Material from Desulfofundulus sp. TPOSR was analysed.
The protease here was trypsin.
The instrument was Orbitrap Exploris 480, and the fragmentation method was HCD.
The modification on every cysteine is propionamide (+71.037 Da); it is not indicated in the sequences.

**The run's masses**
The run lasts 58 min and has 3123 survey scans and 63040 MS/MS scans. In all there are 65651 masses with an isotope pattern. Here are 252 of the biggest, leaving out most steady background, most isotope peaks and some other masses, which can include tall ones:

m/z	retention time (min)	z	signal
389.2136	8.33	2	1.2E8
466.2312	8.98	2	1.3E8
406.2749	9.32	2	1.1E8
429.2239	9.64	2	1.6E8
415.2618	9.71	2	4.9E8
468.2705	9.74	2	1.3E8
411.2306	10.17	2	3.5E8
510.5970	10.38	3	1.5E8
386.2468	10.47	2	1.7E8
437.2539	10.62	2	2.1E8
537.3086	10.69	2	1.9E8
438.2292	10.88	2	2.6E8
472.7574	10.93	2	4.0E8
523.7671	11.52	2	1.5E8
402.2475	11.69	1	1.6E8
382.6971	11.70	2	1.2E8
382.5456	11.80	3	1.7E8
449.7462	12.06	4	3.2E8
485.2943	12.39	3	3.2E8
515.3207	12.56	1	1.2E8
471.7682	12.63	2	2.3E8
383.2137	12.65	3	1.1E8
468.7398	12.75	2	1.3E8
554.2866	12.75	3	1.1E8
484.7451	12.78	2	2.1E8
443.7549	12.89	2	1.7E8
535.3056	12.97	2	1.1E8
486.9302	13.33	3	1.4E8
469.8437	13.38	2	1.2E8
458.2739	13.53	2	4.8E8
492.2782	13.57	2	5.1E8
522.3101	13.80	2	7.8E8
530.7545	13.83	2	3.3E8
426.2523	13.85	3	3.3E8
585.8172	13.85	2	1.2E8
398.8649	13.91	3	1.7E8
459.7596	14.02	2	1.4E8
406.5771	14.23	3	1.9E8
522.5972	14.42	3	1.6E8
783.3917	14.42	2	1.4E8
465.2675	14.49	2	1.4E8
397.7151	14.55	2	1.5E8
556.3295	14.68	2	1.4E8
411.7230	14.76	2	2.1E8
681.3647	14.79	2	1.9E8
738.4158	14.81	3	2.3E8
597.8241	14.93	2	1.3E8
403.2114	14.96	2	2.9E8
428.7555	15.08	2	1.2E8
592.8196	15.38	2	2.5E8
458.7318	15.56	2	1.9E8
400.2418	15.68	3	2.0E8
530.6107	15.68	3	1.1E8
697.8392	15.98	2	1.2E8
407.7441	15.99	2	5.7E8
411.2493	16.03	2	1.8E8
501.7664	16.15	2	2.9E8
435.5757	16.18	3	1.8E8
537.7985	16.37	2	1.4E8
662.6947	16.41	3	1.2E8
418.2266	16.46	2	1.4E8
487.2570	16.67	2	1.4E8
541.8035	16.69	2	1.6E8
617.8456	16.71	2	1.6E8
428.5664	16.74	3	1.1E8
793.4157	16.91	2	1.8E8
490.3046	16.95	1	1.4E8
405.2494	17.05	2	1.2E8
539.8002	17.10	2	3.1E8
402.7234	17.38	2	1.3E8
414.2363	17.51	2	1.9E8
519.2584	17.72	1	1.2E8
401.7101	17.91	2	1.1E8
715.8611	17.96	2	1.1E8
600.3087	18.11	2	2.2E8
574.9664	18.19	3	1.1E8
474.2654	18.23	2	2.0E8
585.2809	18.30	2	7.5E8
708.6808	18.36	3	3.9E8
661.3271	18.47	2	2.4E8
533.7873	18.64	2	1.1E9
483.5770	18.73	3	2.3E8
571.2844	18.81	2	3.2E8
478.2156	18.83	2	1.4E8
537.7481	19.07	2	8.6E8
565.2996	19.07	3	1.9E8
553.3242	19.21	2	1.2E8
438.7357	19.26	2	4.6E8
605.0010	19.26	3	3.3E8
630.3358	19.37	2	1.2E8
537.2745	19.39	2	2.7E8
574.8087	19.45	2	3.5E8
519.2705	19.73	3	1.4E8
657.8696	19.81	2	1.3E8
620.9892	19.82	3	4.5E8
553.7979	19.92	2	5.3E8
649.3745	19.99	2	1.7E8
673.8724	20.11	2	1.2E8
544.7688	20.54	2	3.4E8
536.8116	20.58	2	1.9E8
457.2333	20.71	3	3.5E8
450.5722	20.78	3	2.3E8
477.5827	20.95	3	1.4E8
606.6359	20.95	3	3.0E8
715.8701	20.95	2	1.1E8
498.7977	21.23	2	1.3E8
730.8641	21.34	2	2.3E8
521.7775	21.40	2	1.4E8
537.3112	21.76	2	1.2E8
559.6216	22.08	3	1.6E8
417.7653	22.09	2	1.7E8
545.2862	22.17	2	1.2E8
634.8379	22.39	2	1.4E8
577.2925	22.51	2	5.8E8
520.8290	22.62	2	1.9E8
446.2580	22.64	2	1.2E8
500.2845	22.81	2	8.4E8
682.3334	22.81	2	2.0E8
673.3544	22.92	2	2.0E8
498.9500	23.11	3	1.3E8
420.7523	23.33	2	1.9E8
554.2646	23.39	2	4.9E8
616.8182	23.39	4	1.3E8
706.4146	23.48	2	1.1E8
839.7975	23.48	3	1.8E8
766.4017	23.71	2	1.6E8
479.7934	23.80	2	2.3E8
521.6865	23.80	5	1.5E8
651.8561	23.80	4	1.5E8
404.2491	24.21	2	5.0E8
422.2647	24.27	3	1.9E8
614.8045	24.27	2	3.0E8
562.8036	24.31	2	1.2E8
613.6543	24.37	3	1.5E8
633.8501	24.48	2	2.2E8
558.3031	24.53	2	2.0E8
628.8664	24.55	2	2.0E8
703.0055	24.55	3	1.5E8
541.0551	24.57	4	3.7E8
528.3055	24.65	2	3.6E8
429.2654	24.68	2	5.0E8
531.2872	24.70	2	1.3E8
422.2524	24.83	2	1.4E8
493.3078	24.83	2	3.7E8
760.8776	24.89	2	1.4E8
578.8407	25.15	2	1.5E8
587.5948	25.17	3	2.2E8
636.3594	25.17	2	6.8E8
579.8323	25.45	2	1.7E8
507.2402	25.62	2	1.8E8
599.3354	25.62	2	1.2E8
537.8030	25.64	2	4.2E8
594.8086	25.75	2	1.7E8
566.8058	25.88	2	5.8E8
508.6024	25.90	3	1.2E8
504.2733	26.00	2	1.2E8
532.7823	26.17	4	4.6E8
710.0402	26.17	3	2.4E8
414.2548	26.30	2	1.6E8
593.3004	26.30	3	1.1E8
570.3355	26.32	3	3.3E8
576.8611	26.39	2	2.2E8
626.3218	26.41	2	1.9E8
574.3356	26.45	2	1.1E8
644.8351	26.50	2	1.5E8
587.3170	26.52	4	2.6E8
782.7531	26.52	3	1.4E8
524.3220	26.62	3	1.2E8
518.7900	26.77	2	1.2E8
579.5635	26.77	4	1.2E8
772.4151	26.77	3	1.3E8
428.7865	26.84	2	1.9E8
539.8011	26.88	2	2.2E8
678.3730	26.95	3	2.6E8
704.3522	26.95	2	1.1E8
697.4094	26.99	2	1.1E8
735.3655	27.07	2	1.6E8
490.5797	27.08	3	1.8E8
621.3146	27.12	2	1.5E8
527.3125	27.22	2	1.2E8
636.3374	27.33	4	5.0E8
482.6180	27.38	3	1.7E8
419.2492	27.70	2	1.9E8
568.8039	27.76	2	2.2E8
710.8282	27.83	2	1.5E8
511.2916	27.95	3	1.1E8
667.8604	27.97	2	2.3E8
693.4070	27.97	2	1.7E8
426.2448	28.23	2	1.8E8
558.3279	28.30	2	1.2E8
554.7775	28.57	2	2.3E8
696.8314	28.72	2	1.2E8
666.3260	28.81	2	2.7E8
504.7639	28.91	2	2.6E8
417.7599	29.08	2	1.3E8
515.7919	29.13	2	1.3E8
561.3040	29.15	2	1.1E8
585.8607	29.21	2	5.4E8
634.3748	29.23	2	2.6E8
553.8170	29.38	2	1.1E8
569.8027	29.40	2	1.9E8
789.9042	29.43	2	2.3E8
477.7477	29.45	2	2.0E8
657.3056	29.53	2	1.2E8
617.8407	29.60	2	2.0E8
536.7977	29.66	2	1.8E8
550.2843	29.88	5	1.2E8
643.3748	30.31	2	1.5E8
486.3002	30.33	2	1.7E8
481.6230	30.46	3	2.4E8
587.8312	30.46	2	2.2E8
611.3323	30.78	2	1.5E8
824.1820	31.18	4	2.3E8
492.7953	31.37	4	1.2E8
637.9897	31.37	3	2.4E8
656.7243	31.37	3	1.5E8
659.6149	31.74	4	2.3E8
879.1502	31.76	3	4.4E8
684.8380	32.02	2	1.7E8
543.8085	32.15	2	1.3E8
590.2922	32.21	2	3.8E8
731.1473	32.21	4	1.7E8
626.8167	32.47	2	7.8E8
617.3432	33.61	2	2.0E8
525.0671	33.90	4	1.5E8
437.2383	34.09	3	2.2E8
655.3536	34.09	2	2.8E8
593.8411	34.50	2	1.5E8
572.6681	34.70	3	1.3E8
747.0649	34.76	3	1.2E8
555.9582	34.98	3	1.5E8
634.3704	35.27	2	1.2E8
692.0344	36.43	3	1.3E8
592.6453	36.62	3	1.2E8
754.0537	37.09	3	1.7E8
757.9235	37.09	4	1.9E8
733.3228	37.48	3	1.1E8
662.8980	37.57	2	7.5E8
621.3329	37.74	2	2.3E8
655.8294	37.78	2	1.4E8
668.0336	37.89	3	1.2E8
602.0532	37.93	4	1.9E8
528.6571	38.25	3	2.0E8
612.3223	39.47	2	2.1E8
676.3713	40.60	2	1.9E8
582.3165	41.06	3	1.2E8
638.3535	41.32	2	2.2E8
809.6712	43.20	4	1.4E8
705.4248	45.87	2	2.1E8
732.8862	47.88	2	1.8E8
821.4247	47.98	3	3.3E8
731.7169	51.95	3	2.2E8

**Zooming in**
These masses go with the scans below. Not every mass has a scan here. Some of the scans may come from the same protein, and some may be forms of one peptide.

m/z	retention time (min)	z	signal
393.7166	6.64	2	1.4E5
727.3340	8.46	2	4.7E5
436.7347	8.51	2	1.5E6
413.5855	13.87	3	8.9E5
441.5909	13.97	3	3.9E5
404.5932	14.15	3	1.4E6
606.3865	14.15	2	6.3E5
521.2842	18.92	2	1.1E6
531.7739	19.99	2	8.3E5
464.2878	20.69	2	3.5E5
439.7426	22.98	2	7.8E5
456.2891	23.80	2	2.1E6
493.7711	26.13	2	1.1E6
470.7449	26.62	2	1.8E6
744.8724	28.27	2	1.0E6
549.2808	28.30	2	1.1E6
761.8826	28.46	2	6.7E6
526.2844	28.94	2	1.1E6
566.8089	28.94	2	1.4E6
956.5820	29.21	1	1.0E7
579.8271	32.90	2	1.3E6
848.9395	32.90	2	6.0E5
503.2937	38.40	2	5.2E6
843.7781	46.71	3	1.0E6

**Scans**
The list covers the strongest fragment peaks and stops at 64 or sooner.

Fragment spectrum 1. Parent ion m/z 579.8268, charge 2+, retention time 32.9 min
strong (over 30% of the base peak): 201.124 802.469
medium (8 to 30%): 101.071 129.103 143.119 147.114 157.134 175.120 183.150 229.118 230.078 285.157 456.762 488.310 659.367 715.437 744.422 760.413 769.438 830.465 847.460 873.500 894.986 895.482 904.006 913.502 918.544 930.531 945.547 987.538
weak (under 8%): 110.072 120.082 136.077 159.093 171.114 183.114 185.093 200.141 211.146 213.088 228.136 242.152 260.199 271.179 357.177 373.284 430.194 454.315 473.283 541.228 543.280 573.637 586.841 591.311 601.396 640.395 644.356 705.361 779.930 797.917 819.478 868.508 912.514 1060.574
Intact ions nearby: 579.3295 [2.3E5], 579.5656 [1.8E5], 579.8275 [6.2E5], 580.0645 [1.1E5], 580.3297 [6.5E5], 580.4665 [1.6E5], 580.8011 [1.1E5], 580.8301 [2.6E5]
ID: DIQSNLDLLK, almost certain, 99%
Source protein: Flagellar Assembly Protein A N-terminal region domain-containing protein (SAMN02745219_01335, A0A1M6EZ79, Desulfofundulus thermosubterraneus)
Peak annotations:
* 101.071 = Q immonium
* 129.103 = y1-18
* 147.114 = y1
* 200.141 = int(NL-28)
* 201.124 = a2
* 228.136 = int(NL)
* 229.118 = b2
* 242.152 = int(IQ)
* 260.199 = y2
* 357.177 = b3
* 373.284 = y3
* 430.194 = int(SNLD)
* 456.762 = y8-18^2
* 488.310 = y4
* 541.228 = b5-17
* 601.396 = y5
* 715.437 = y6
* 802.469 = y7
* 912.514 = y8-18
* 913.502 = y8-17
* 930.531 = y8

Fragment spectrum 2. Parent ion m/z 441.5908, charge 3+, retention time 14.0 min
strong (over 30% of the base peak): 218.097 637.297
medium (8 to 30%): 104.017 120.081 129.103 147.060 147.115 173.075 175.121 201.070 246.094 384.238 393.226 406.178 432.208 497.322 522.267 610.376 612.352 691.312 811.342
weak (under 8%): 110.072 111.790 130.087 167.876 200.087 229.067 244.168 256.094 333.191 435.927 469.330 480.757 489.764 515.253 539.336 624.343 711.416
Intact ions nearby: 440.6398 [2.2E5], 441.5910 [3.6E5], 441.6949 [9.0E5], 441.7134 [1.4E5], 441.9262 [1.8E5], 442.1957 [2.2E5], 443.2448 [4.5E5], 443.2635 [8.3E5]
ID: RAVGLDTAGHVVK, almost certain, 99%
Source protein: Pyridine nucleotide-disulphide oxidoreductase (SAMN02745219_02637, A0A1M6JL04, Desulfofundulus thermosubterraneus)
Peak annotations:
* 110.072 = H immonium
* 129.103 = y1-18
* 130.087 = y1-17
* 147.115 = y1
* 384.238 = b4
* 393.226 = int(GHVV)
* 435.927 = precursor-17^3
* 469.330 = a5
* 480.757 = b10-18^2
* 489.764 = b10^2
* 497.322 = b5
* 539.336 = y5
* 610.376 = y6
* 612.352 = b6
* 711.416 = y7

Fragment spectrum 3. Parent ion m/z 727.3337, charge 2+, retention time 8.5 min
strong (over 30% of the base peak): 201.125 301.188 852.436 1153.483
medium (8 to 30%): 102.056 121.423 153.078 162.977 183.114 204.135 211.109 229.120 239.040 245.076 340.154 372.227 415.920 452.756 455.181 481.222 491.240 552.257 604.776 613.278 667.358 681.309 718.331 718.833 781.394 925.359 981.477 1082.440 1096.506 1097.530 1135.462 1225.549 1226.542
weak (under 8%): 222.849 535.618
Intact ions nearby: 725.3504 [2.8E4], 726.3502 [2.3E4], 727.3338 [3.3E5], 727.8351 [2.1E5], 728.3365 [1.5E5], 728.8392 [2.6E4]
ID: EVEDEANSHAAPGK, almost certain, 99%
Source protein: DUF7744 domain-containing protein (SAMN02745219_00714, A0A1M6CPV5, Desulfofundulus thermosubterraneus)
Peak annotations:
* 102.056 = a1
* 201.125 = a2
* 204.135 = y2
* 211.109 = b2-18
* 229.120 = b2
* 245.076 = int(ED)
* 301.188 = y3
* 340.154 = b3-18
* 372.227 = y4
* 455.181 = b4-18
* 491.240 = y10^2
* 613.278 = y12^2
* 667.358 = y7
* 718.331 = precursor-18^2
* 718.833 = precursor-18^2 M+1
* 781.394 = y8
* 852.436 = y9
* 981.477 = y10
* 1082.440 = b10
* 1096.506 = y11
* 1135.462 = b11-18
* 1153.483 = b11
* 1225.549 = y12
* 1226.542 = y12 M+1

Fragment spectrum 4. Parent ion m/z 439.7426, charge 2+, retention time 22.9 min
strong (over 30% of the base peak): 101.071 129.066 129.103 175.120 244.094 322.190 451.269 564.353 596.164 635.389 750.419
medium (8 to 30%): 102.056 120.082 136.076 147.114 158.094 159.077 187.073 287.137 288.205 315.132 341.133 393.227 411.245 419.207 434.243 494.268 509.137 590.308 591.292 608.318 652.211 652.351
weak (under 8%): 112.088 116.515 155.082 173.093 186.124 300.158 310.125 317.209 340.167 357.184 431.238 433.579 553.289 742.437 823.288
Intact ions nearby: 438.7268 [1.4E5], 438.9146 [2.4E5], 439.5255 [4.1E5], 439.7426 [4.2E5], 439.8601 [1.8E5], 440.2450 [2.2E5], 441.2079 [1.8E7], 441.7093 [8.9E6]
ID: GADALYLR, almost certain, 99%
Source protein: DNA helicase/exodeoxyribonuclease V, subunit B (SAMN02745219_01957, A0A1M6HA41, Desulfofundulus thermosubterraneus)
Peak annotations:
* 101.071 = a2
* 112.088 = R-17 immonium
* 129.066 = b2
* 136.076 = Y immonium
* 158.094 = y1-17
* 159.077 = int(AD-28)
* 175.120 = y1
* 187.073 = int(AD)
* 244.094 = b3
* 287.137 = a4
* 288.205 = y2
* 300.158 = int(DAL)
* 315.132 = b4
* 434.243 = y3-17
* 451.269 = y3
* 564.353 = y4
* 635.389 = y5
* 750.419 = y6

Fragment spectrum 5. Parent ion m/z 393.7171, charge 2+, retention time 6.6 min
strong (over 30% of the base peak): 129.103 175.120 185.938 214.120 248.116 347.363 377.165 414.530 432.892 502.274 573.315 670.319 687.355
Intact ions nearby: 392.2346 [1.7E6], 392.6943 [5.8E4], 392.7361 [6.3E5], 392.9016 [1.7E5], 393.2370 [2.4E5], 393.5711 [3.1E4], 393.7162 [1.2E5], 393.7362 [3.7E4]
ID: VNAQQAR, almost certain, 99%
Source protein: DNA topoisomerase 1 (topA, A0A1M6EXT5, Desulfofundulus thermosubterraneus)
Peak annotations:
* 175.120 = y1
* 214.120 = b2
* 502.274 = y4
* 573.315 = y5
* 670.319 = y6-17
* 687.355 = y6

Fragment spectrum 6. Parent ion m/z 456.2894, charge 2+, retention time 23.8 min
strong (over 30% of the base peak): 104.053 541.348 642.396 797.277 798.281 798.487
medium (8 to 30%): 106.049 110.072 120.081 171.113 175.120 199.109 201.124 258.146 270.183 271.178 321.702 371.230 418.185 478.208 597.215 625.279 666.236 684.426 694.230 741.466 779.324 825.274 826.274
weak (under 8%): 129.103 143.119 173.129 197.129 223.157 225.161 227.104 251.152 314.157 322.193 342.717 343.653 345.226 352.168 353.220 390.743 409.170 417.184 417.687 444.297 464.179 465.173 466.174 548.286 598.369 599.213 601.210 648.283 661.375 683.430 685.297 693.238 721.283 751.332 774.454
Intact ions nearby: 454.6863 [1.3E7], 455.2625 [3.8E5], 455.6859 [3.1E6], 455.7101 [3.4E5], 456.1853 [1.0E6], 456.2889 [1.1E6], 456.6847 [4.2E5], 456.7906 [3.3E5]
ID: LGVTPVLGR, almost certain, 99%
Source protein: Pyridine nucleotide-disulphide oxidoreductase (SAMN02745219_02637, A0A1M6JL04, Desulfofundulus thermosubterraneus)
Peak annotations:
* 143.119 = a2
* 171.113 = b2
* 173.129 = int(VT-28)
* 175.120 = y1
* 197.129 = int(PV)
* 199.109 = int(TP)
* 201.124 = int(VT)
* 258.146 = int(GVT)
* 270.183 = b3
* 271.178 = y5^2
* 321.702 = y6^2
* 345.226 = y3
* 353.220 = b4-18
* 371.230 = b4
* 390.743 = y8-18^2
* 444.297 = y4
* 541.348 = y5
* 642.396 = y6
* 741.466 = y7
* 798.487 = y8

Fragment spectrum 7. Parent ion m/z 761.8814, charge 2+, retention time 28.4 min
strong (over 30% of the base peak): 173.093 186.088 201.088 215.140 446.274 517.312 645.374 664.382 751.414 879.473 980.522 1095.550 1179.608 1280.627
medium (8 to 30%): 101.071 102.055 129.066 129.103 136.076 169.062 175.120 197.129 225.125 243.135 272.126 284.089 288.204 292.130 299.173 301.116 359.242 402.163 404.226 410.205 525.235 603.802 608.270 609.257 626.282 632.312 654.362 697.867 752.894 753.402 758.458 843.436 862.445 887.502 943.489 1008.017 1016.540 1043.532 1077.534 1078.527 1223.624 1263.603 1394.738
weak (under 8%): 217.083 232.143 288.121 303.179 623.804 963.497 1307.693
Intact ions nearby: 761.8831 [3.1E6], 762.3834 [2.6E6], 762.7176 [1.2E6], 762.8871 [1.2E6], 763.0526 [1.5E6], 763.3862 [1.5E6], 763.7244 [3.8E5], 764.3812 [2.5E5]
ID: none found

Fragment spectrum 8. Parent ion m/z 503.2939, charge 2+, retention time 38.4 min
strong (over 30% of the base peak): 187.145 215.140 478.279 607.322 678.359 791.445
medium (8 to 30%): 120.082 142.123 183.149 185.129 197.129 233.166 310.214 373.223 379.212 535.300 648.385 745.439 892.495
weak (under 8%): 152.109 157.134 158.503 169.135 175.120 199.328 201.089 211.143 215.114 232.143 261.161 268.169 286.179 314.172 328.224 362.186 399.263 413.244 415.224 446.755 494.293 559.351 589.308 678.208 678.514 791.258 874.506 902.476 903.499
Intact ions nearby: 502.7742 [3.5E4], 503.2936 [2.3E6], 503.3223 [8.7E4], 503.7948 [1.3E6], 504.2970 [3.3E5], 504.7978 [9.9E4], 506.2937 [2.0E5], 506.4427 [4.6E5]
ID: LTLAEVFGR, almost certain, 99%
Source protein: DUF7744 domain-containing protein (SAMN02745219_00714, A0A1M6CPV5, Desulfofundulus thermosubterraneus)
Peak annotations:
* 120.082 = F immonium
* 157.134 = int(LA-28)
* 175.120 = y1
* 185.129 = int(LA)
* 187.145 = a2
* 197.129 = b2-18
* 201.089 = int(AE)
* 215.114 = y2-17
* 215.140 = b2
* 232.143 = y2
* 268.169 = int(TLA-18)
* 286.179 = int(TLA)
* 310.214 = b3-18
* 314.172 = int(LAE)
* 328.224 = b3
* 362.186 = y3-17
* 379.212 = y3
* 399.263 = b4
* 413.244 = int(LAEV)
* 415.224 = int(TLAE)
* 446.755 = y8^2
* 478.279 = y4
* 494.293 = precursor-18^2
* 589.308 = y5-18
* 607.322 = y5
* 678.359 = y6
* 791.445 = y7
* 892.495 = y8

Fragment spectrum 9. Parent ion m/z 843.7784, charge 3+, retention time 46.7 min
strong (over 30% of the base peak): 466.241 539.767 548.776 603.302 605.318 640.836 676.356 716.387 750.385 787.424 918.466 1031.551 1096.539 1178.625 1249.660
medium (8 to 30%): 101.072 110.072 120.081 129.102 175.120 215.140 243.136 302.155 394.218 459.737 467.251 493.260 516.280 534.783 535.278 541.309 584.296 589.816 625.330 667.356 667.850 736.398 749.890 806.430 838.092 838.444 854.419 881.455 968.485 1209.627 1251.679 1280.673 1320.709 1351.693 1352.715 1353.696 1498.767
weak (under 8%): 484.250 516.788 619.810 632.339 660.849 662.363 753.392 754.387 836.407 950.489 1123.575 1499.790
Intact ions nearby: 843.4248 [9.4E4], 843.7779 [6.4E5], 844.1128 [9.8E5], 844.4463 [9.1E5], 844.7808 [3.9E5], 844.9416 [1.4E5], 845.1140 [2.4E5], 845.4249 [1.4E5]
ID: LEAARPDGASQLAAFLMALHGYAR, almost certain, 99%
Source protein: DUF7744 domain-containing protein (SAMN02745219_00714, A0A1M6CPV5, Desulfofundulus thermosubterraneus)
Peak annotations:
* 101.072 = Q immonium
* 110.072 = H immonium
* 120.081 = F immonium
* 175.120 = y1
* 215.140 = a2
* 243.136 = b2
* 302.155 = y5^2
* 394.218 = y7^2
* 459.737 = y8^2
* 466.241 = y4
* 516.280 = y9^2
* 539.767 = b11-18^2
* 541.309 = b5
* 548.776 = b11^2
* 589.816 = y10^2
* 603.302 = y5
* 605.318 = b12^2
* 625.330 = y11^2
* 640.836 = b13^2
* 660.849 = y12^2
* 667.356 = b14-18^2
* 667.850 = b14-17^2
* 676.356 = b14^2
* 716.387 = y6
* 749.890 = b15^2
* 750.385 = b15^2 M+1
* 753.392 = b7
* 787.424 = y7
* 806.430 = b16^2
* 838.092 = precursor-17^3
* 881.455 = b9
* 918.466 = y8
* 968.485 = b10
* 1031.551 = y9
* 1096.539 = b11
* 1178.625 = y10
* 1209.627 = b12
* 1249.660 = y11
* 1280.673 = b13
* 1320.709 = y12
* 1351.693 = b14
* 1498.767 = b15

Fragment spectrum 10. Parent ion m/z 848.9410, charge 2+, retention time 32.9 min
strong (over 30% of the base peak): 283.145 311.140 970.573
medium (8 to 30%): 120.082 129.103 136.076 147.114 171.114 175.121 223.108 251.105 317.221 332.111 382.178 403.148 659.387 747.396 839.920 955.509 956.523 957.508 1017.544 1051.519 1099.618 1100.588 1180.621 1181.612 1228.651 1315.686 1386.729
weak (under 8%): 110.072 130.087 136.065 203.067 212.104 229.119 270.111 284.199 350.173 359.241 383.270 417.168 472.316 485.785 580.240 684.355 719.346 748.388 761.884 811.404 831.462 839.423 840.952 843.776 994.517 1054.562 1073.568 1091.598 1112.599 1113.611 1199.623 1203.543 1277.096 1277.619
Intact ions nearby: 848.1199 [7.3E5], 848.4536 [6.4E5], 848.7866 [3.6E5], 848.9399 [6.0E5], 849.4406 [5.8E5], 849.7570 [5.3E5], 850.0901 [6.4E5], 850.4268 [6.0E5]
ID: YFASEEPTINSVLAR, highly likely, 90%
Source protein: DUF7744 domain-containing protein (SAMN02745219_00714, A0A1M6CPV5, Desulfofundulus thermosubterraneus)
Peak annotations:
* 120.082 = F immonium
* 136.076 = Y immonium
* 175.121 = y1
* 283.145 = a2
* 284.199 = int(VLA)
* 311.140 = b2
* 359.241 = y3
* 382.178 = b3
* 485.785 = y9^2
* 580.240 = b5-18
* 659.387 = y6
* 839.920 = precursor-18^2
* 970.573 = y9
* 1099.618 = y10
* 1228.651 = y11
* 1315.686 = y12
* 1386.729 = y13

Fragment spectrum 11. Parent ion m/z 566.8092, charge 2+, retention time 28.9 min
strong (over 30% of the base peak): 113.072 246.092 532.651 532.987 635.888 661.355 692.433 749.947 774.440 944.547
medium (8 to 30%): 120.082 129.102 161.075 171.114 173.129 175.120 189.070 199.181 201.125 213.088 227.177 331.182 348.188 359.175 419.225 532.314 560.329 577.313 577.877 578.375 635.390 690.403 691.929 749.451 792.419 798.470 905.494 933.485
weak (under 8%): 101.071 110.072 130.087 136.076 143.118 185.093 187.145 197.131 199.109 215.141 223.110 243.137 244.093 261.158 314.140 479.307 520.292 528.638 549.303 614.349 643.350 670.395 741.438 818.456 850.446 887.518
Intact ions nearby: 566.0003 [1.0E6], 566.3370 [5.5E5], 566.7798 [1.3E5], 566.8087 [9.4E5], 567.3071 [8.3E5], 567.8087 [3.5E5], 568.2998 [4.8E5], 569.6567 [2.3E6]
ID: GMGLIEIASNK, almost certain, 99%
Source protein: DUF4007 domain-containing protein (SAMN02745219_03190, A0A1M6LML5, Desulfofundulus thermosubterraneus)
Peak annotations:
* 129.102 = y1-18
* 130.087 = y1-17
* 161.075 = a2
* 189.070 = b2
* 246.092 = b3
* 261.158 = y2
* 331.182 = y6^2
* 348.188 = y3
* 359.175 = b4
* 419.225 = y4
* 532.314 = y5
* 643.350 = y6-18
* 661.355 = y6
* 774.440 = y7
* 887.518 = y8
* 944.547 = y9

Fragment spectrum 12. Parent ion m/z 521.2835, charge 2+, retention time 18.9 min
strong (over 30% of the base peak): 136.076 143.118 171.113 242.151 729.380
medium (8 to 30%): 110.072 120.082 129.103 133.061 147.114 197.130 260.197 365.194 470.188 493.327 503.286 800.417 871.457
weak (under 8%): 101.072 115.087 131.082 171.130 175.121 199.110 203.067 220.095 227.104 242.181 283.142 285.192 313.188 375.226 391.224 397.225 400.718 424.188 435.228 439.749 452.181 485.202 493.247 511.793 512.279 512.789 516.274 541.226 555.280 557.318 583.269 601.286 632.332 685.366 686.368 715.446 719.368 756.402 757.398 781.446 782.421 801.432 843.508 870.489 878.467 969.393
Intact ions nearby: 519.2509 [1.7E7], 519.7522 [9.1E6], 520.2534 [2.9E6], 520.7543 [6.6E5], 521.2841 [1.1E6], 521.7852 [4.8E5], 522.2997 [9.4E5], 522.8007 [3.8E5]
ID: GLAAPEGADLK, almost certain, 99%
Source protein: Stage V sporulation protein S (GFC01_13740, A0A6N7IVY0, Desulfofundulus thermobenzoicus)
Peak annotations:
* 129.103 = y1-18
* 143.118 = a2
* 147.114 = y1
* 171.113 = b2
* 199.110 = int(PE-28)
* 227.104 = int(PE)
* 242.151 = b3
* 260.197 = y2
* 285.192 = a4
* 313.188 = b4
* 365.194 = y7^2
* 375.226 = y3
* 400.718 = y8^2
* 470.188 = int(PEGAD)
* 503.286 = y5
* 512.279 = precursor-18^2
* 632.332 = y6
* 729.380 = y7
* 800.417 = y8
* 871.457 = y9

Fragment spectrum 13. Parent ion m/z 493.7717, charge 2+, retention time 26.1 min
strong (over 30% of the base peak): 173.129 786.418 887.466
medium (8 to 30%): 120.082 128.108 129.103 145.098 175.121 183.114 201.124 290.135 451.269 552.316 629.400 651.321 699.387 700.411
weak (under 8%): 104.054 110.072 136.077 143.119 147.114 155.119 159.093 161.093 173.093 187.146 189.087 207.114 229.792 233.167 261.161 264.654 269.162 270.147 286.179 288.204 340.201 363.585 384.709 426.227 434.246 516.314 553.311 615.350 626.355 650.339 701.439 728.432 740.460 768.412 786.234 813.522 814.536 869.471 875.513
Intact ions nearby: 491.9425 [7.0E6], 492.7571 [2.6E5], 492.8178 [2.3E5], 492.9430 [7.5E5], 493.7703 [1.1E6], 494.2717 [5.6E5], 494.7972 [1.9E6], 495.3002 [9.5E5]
ID: VTSFTYLR, almost certain, 99%
Source protein: O-antigen ligase (SAMN02745219_01556, A0A1M6FUJ7, Desulfofundulus thermosubterraneus)
Peak annotations:
* 120.082 = F immonium
* 136.077 = Y immonium
* 161.093 = int(TS-28)
* 173.129 = a2
* 175.121 = y1
* 183.114 = b2-18
* 189.087 = int(TS)
* 201.124 = b2
* 270.147 = b3-18
* 288.204 = y2
* 384.709 = y6-18^2
* 434.246 = y3-17
* 451.269 = y3
* 552.316 = y4
* 699.387 = y5
* 768.412 = y6-18
* 786.418 = y6
* 887.466 = y7

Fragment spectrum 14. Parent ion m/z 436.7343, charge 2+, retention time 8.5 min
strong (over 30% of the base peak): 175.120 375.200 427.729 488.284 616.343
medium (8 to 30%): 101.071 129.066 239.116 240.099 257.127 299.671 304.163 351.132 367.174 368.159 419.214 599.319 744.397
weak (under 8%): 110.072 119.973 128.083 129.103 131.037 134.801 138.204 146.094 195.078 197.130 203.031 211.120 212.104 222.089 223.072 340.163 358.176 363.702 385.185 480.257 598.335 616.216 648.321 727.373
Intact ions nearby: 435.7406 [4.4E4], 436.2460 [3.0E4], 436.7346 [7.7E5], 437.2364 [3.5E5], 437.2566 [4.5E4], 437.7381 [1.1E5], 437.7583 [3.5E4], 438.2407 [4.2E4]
ID: QQQEALR, more likely than not, 80%
Source protein: Single-stranded-DNA-specific exonuclease RecJ (SAMN02745219_03269, A0A1M6LXP3, Desulfofundulus thermosubterraneus), if the peptide is right
Peak annotations:
* 101.071 = a1
* 175.120 = y1
* 239.116 = b2-18
* 240.099 = b2-17
* 257.127 = b2
* 299.671 = y5-18^2
* 363.702 = y6-18^2
* 367.174 = b3-18
* 368.159 = b3-17
* 385.185 = b3
* 427.729 = precursor-18^2
* 488.284 = y4
* 598.335 = y5-18
* 599.319 = y5-17
* 616.343 = y5
* 727.373 = y6-17
* 744.397 = y6

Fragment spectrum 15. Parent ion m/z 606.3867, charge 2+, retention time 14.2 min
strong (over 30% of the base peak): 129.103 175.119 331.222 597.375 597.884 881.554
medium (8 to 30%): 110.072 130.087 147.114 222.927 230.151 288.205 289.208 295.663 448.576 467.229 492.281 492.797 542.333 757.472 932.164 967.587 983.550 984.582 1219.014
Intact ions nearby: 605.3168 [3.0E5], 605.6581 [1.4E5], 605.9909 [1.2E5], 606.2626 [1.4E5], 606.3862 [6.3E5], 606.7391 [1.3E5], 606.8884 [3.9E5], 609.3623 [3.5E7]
ID: KVGAVIVVDRR, almost certain, 99%
Source protein: dCMP deaminase (SAMN02745219_02055, A0A1M6HN51, Desulfofundulus thermosubterraneus)
Peak annotations:
* 175.119 = y1
* 331.222 = y2
* 492.797 = y9^2
* 542.333 = y10^2
* 597.375 = precursor-18^2
* 757.472 = y6
* 881.554 = b9
* 967.587 = y9-17
* 984.582 = y9

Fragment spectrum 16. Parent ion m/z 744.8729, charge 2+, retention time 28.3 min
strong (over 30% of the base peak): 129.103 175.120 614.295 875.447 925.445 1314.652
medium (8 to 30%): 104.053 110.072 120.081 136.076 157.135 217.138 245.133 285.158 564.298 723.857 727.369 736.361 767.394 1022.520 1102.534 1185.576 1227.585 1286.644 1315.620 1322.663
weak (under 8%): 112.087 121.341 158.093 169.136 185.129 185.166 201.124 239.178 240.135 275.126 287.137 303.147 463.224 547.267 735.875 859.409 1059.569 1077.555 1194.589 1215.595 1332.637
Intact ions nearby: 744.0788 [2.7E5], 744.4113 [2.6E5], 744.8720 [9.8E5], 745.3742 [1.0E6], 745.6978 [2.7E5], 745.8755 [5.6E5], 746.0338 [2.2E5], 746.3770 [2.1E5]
ID: MLYRPVDFYER, almost certain, 99%
Source protein: Pyridine nucleotide-disulphide oxidoreductase (SAMN02745219_02637, A0A1M6JL04, Desulfofundulus thermosubterraneus)
Peak annotations:
* 104.053 = M immonium
* 112.087 = R-17 immonium
* 120.081 = F immonium
* 136.076 = Y immonium
* 158.093 = y1-17
* 175.120 = y1
* 217.138 = a2
* 245.133 = b2
* 287.137 = y2-17
* 463.224 = y7^2
* 547.267 = b4-17
* 564.298 = b4
* 614.295 = y4
* 736.361 = precursor-17^2
* 875.447 = b7
* 925.445 = y7
* 1022.520 = b8
* 1185.576 = b9
* 1227.585 = y9-17

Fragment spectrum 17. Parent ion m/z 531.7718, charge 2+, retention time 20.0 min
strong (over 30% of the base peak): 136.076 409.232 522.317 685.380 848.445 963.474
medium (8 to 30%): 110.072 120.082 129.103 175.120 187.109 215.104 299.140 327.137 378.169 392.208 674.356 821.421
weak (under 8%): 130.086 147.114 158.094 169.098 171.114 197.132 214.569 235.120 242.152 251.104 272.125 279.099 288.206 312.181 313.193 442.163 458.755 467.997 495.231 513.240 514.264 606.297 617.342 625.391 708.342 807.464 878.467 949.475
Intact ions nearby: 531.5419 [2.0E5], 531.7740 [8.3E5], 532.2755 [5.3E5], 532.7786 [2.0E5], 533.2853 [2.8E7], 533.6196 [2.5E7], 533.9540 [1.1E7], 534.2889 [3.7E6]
ID: VDYYIPHR, highly likely, 90%
Source protein: Single-stranded-DNA-specific exonuclease RecJ (SAMN02745219_03269, A0A1M6LXP3, Desulfofundulus thermosubterraneus)
Peak annotations:
* 110.072 = H immonium
* 136.076 = Y immonium
* 158.094 = y1-17
* 175.120 = y1
* 187.109 = a2
* 215.104 = b2
* 235.120 = int(PH)
* 251.104 = int(DY-28)
* 279.099 = int(DY)
* 299.140 = int(YY-28)
* 312.181 = y2
* 327.137 = int(YY)
* 378.169 = b3
* 392.208 = y3-17
* 409.232 = y3
* 442.163 = int(DYY)
* 522.317 = y4
* 685.380 = y5
* 848.445 = y6
* 963.474 = y7

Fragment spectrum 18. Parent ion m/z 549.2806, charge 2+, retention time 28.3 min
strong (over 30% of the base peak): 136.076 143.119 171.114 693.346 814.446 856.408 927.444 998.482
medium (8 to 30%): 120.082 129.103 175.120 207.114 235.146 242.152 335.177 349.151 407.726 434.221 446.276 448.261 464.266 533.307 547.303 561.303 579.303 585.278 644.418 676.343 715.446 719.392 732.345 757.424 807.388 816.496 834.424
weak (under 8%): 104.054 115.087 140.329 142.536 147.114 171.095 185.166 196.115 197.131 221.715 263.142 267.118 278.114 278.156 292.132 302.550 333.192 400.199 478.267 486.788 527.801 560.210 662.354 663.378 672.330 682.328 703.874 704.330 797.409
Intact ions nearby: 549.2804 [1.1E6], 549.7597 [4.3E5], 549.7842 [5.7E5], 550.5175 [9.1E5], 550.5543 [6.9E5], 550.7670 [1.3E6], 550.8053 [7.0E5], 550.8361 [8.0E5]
ID: VAAYNMLGMK, almost certain, 99%
Source protein: Pyridine nucleotide-disulphide oxidoreductase (SAMN02745219_02637, A0A1M6JL04, Desulfofundulus thermosubterraneus)
Peak annotations:
* 104.054 = M immonium
* 129.103 = y1-18
* 136.076 = Y immonium
* 143.119 = a2
* 147.114 = y1
* 171.114 = b2
* 242.152 = b3
* 278.114 = int(YN)
* 278.156 = y2
* 335.177 = y3
* 349.151 = int(AYN)
* 448.261 = y4
* 579.303 = y5
* 693.346 = y6
* 856.408 = y7
* 927.444 = y8
* 998.482 = y9

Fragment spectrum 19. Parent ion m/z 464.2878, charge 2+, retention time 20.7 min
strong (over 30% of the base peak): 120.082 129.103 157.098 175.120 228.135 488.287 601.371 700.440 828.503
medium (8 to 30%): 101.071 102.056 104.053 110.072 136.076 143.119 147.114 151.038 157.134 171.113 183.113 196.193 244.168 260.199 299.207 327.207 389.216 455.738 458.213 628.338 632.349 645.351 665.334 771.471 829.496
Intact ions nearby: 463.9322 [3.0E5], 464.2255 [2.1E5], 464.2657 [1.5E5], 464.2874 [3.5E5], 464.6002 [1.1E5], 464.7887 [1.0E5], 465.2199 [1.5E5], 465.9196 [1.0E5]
ID: VGAVIVVDR, almost certain, 99%
Source protein: dCMP deaminase (SAMN02745219_02055, A0A1M6HN51, Desulfofundulus thermosubterraneus)
Peak annotations:
* 129.103 = a2
* 143.119 = int(AV-28)
* 157.098 = b2
* 171.113 = int(AV)
* 175.120 = y1
* 228.135 = b3
* 299.207 = a4
* 327.207 = b4
* 389.216 = y3
* 488.287 = y4
* 601.371 = y5
* 700.440 = y6
* 771.471 = y7
* 828.503 = y8

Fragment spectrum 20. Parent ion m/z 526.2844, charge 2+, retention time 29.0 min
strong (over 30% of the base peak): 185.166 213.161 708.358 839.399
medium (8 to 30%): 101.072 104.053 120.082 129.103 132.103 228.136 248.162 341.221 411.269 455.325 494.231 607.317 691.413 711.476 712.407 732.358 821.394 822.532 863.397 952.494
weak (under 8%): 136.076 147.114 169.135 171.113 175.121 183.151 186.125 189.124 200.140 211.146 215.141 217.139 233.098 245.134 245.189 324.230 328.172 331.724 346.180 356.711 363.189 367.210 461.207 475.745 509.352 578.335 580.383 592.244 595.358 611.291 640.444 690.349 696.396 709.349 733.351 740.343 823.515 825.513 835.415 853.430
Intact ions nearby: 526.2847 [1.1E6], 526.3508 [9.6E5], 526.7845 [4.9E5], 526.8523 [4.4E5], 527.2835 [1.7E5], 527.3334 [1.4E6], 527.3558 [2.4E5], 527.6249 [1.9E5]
ID: VLMTLMDTK, almost certain, 99%
Source protein: Flagellar Assembly Protein A N-terminal region domain-containing protein (SAMN02745219_01335, A0A1M6EZ79, Desulfofundulus thermosubterraneus)
Peak annotations:
* 104.053 = M immonium
* 129.103 = y1-18
* 147.114 = y1
* 185.166 = a2
* 213.161 = b2
* 215.141 = int(TL)
* 217.139 = int(LM-28)
* 233.098 = int(MT)
* 245.134 = int(LM)
* 248.162 = y2
* 328.172 = int(LMT-18)
* 346.180 = int(LMT)
* 363.189 = y3
* 461.207 = int(TLMD)
* 494.231 = y4
* 607.317 = y5
* 690.349 = y6-18
* 708.358 = y6
* 821.394 = y7-18
* 839.399 = y7
* 952.494 = y8

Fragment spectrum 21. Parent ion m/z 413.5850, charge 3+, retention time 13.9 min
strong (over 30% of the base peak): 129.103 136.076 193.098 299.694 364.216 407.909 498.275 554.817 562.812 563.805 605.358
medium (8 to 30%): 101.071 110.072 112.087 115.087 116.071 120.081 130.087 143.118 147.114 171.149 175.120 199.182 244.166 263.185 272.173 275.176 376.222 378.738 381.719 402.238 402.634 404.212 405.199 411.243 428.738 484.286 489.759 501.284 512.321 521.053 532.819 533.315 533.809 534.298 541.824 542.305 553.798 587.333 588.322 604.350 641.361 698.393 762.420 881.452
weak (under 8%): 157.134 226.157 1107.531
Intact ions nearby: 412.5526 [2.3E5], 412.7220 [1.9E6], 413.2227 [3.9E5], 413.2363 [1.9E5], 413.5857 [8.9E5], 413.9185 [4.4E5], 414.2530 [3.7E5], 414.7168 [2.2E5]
ID: LLREEGLRPR, almost certain, 99%
Source protein: DNA helicase/exodeoxyribonuclease V, subunit B (SAMN02745219_01957, A0A1M6HA41, Desulfofundulus thermosubterraneus)
Peak annotations:
* 112.087 = R-17 immonium
* 175.120 = y1
* 199.182 = a2
* 272.173 = y2
* 299.694 = y5^2
* 364.216 = y6^2
* 407.909 = precursor-17^3
* 411.243 = y3-17
* 428.738 = y7^2
* 484.286 = b8^2
* 498.275 = y8-17^2
* 512.321 = b4
* 532.819 = b9^2
* 554.817 = y9-17^2
* 641.361 = b5
* 698.393 = b6

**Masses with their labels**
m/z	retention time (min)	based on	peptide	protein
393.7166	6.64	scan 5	VNAQQAR	topA
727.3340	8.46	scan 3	EVEDEANSHAAPGK	DUF7744 domain-containing protein (A0A1M6CPV5)
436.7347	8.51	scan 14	QQQEALR (uncertain)	Single-stranded-DNA-specific exonuclease RecJ (A0A1M6LXP3), if the peptide is right
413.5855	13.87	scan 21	LLREEGLRPR	DNA helicase/exodeoxyribonuclease V, subunit B (A0A1M6HA41)
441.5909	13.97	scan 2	RAVGLDTAGHVVK	Pyridine nucleotide-disulphide oxidoreductase (A0A1M6JL04)
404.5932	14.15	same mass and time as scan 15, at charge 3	KVGAVIVVDRR	dCMP deaminase (A0A1M6HN51)
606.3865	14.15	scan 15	KVGAVIVVDRR	dCMP deaminase (A0A1M6HN51)
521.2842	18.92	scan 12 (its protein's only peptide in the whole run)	GLAAPEGADLK	Stage V sporulation protein S (A0A6N7IVY0) (rests on one peptide)
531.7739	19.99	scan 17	VDYYIPHR	Single-stranded-DNA-specific exonuclease RecJ (A0A1M6LXP3)
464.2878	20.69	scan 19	VGAVIVVDR	dCMP deaminase (A0A1M6HN51)
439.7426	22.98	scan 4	GADALYLR	DNA helicase/exodeoxyribonuclease V, subunit B (A0A1M6HA41)
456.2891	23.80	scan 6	LGVTPVLGR	Pyridine nucleotide-disulphide oxidoreductase (A0A1M6JL04)
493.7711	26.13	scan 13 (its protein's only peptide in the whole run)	VTSFTYLR	O-antigen ligase (A0A1M6FUJ7) (rests on one peptide)
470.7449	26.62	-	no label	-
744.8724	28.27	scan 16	MLYRPVDFYER	Pyridine nucleotide-disulphide oxidoreductase (A0A1M6JL04)
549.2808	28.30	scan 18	VAAYNMLGMK	Pyridine nucleotide-disulphide oxidoreductase (A0A1M6JL04)
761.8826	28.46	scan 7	no label	-
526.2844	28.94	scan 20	VLMTLMDTK	Flagellar Assembly Protein A N-terminal region domain-containing protein (A0A1M6EZ79)
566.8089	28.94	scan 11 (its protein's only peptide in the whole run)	GMGLIEIASNK	DUF4007 domain-containing protein (A0A1M6LML5) (rests on one peptide)
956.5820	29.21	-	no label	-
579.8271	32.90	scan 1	DIQSNLDLLK	Flagellar Assembly Protein A N-terminal region domain-containing protein (A0A1M6EZ79)
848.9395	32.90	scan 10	YFASEEPTINSVLAR	DUF7744 domain-containing protein (A0A1M6CPV5)
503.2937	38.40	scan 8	LTLAEVFGR	DUF7744 domain-containing protein (A0A1M6CPV5)
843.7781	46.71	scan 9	LEAARPDGASQLAAFLMALHGYAR	DUF7744 domain-containing protein (A0A1M6CPV5)

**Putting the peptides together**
- Scans 1 and 20: 2 peptides of Flagellar Assembly Protein A N-terminal region domain-containing protein (SAMN02745219_01335, A0A1M6EZ79, Desulfofundulus thermosubterraneus). These scans cover residues 269-278 and 300-308 of its 496 residues.
- Scans 2, 6, 16 and 18: 4 peptides of Pyridine nucleotide-disulphide oxidoreductase (SAMN02745219_02637, A0A1M6JL04, Desulfofundulus thermosubterraneus). These scans cover residues 60-92 and 305-314 of its 435 residues.
- Scans 3, 8, 9 and 10: 4 peptides of DUF7744 domain-containing protein (SAMN02745219_00714, A0A1M6CPV5, Desulfofundulus thermosubterraneus). These scans cover residues 65-73, 171-184, 210-233 and 534-548 of its 1073 residues.
- Scans 4 and 21: 2 peptides of DNA helicase/exodeoxyribonuclease V, subunit B (SAMN02745219_01957, A0A1M6HA41, Desulfofundulus thermosubterraneus). These scans cover residues 325-334 and 973-980 of its 1203 residues.
- Scans 15 and 19: 2 peptides of dCMP deaminase (SAMN02745219_02055, A0A1M6HN51, Desulfofundulus thermosubterraneus). These scans cover residues 17-27 of its 134 residues.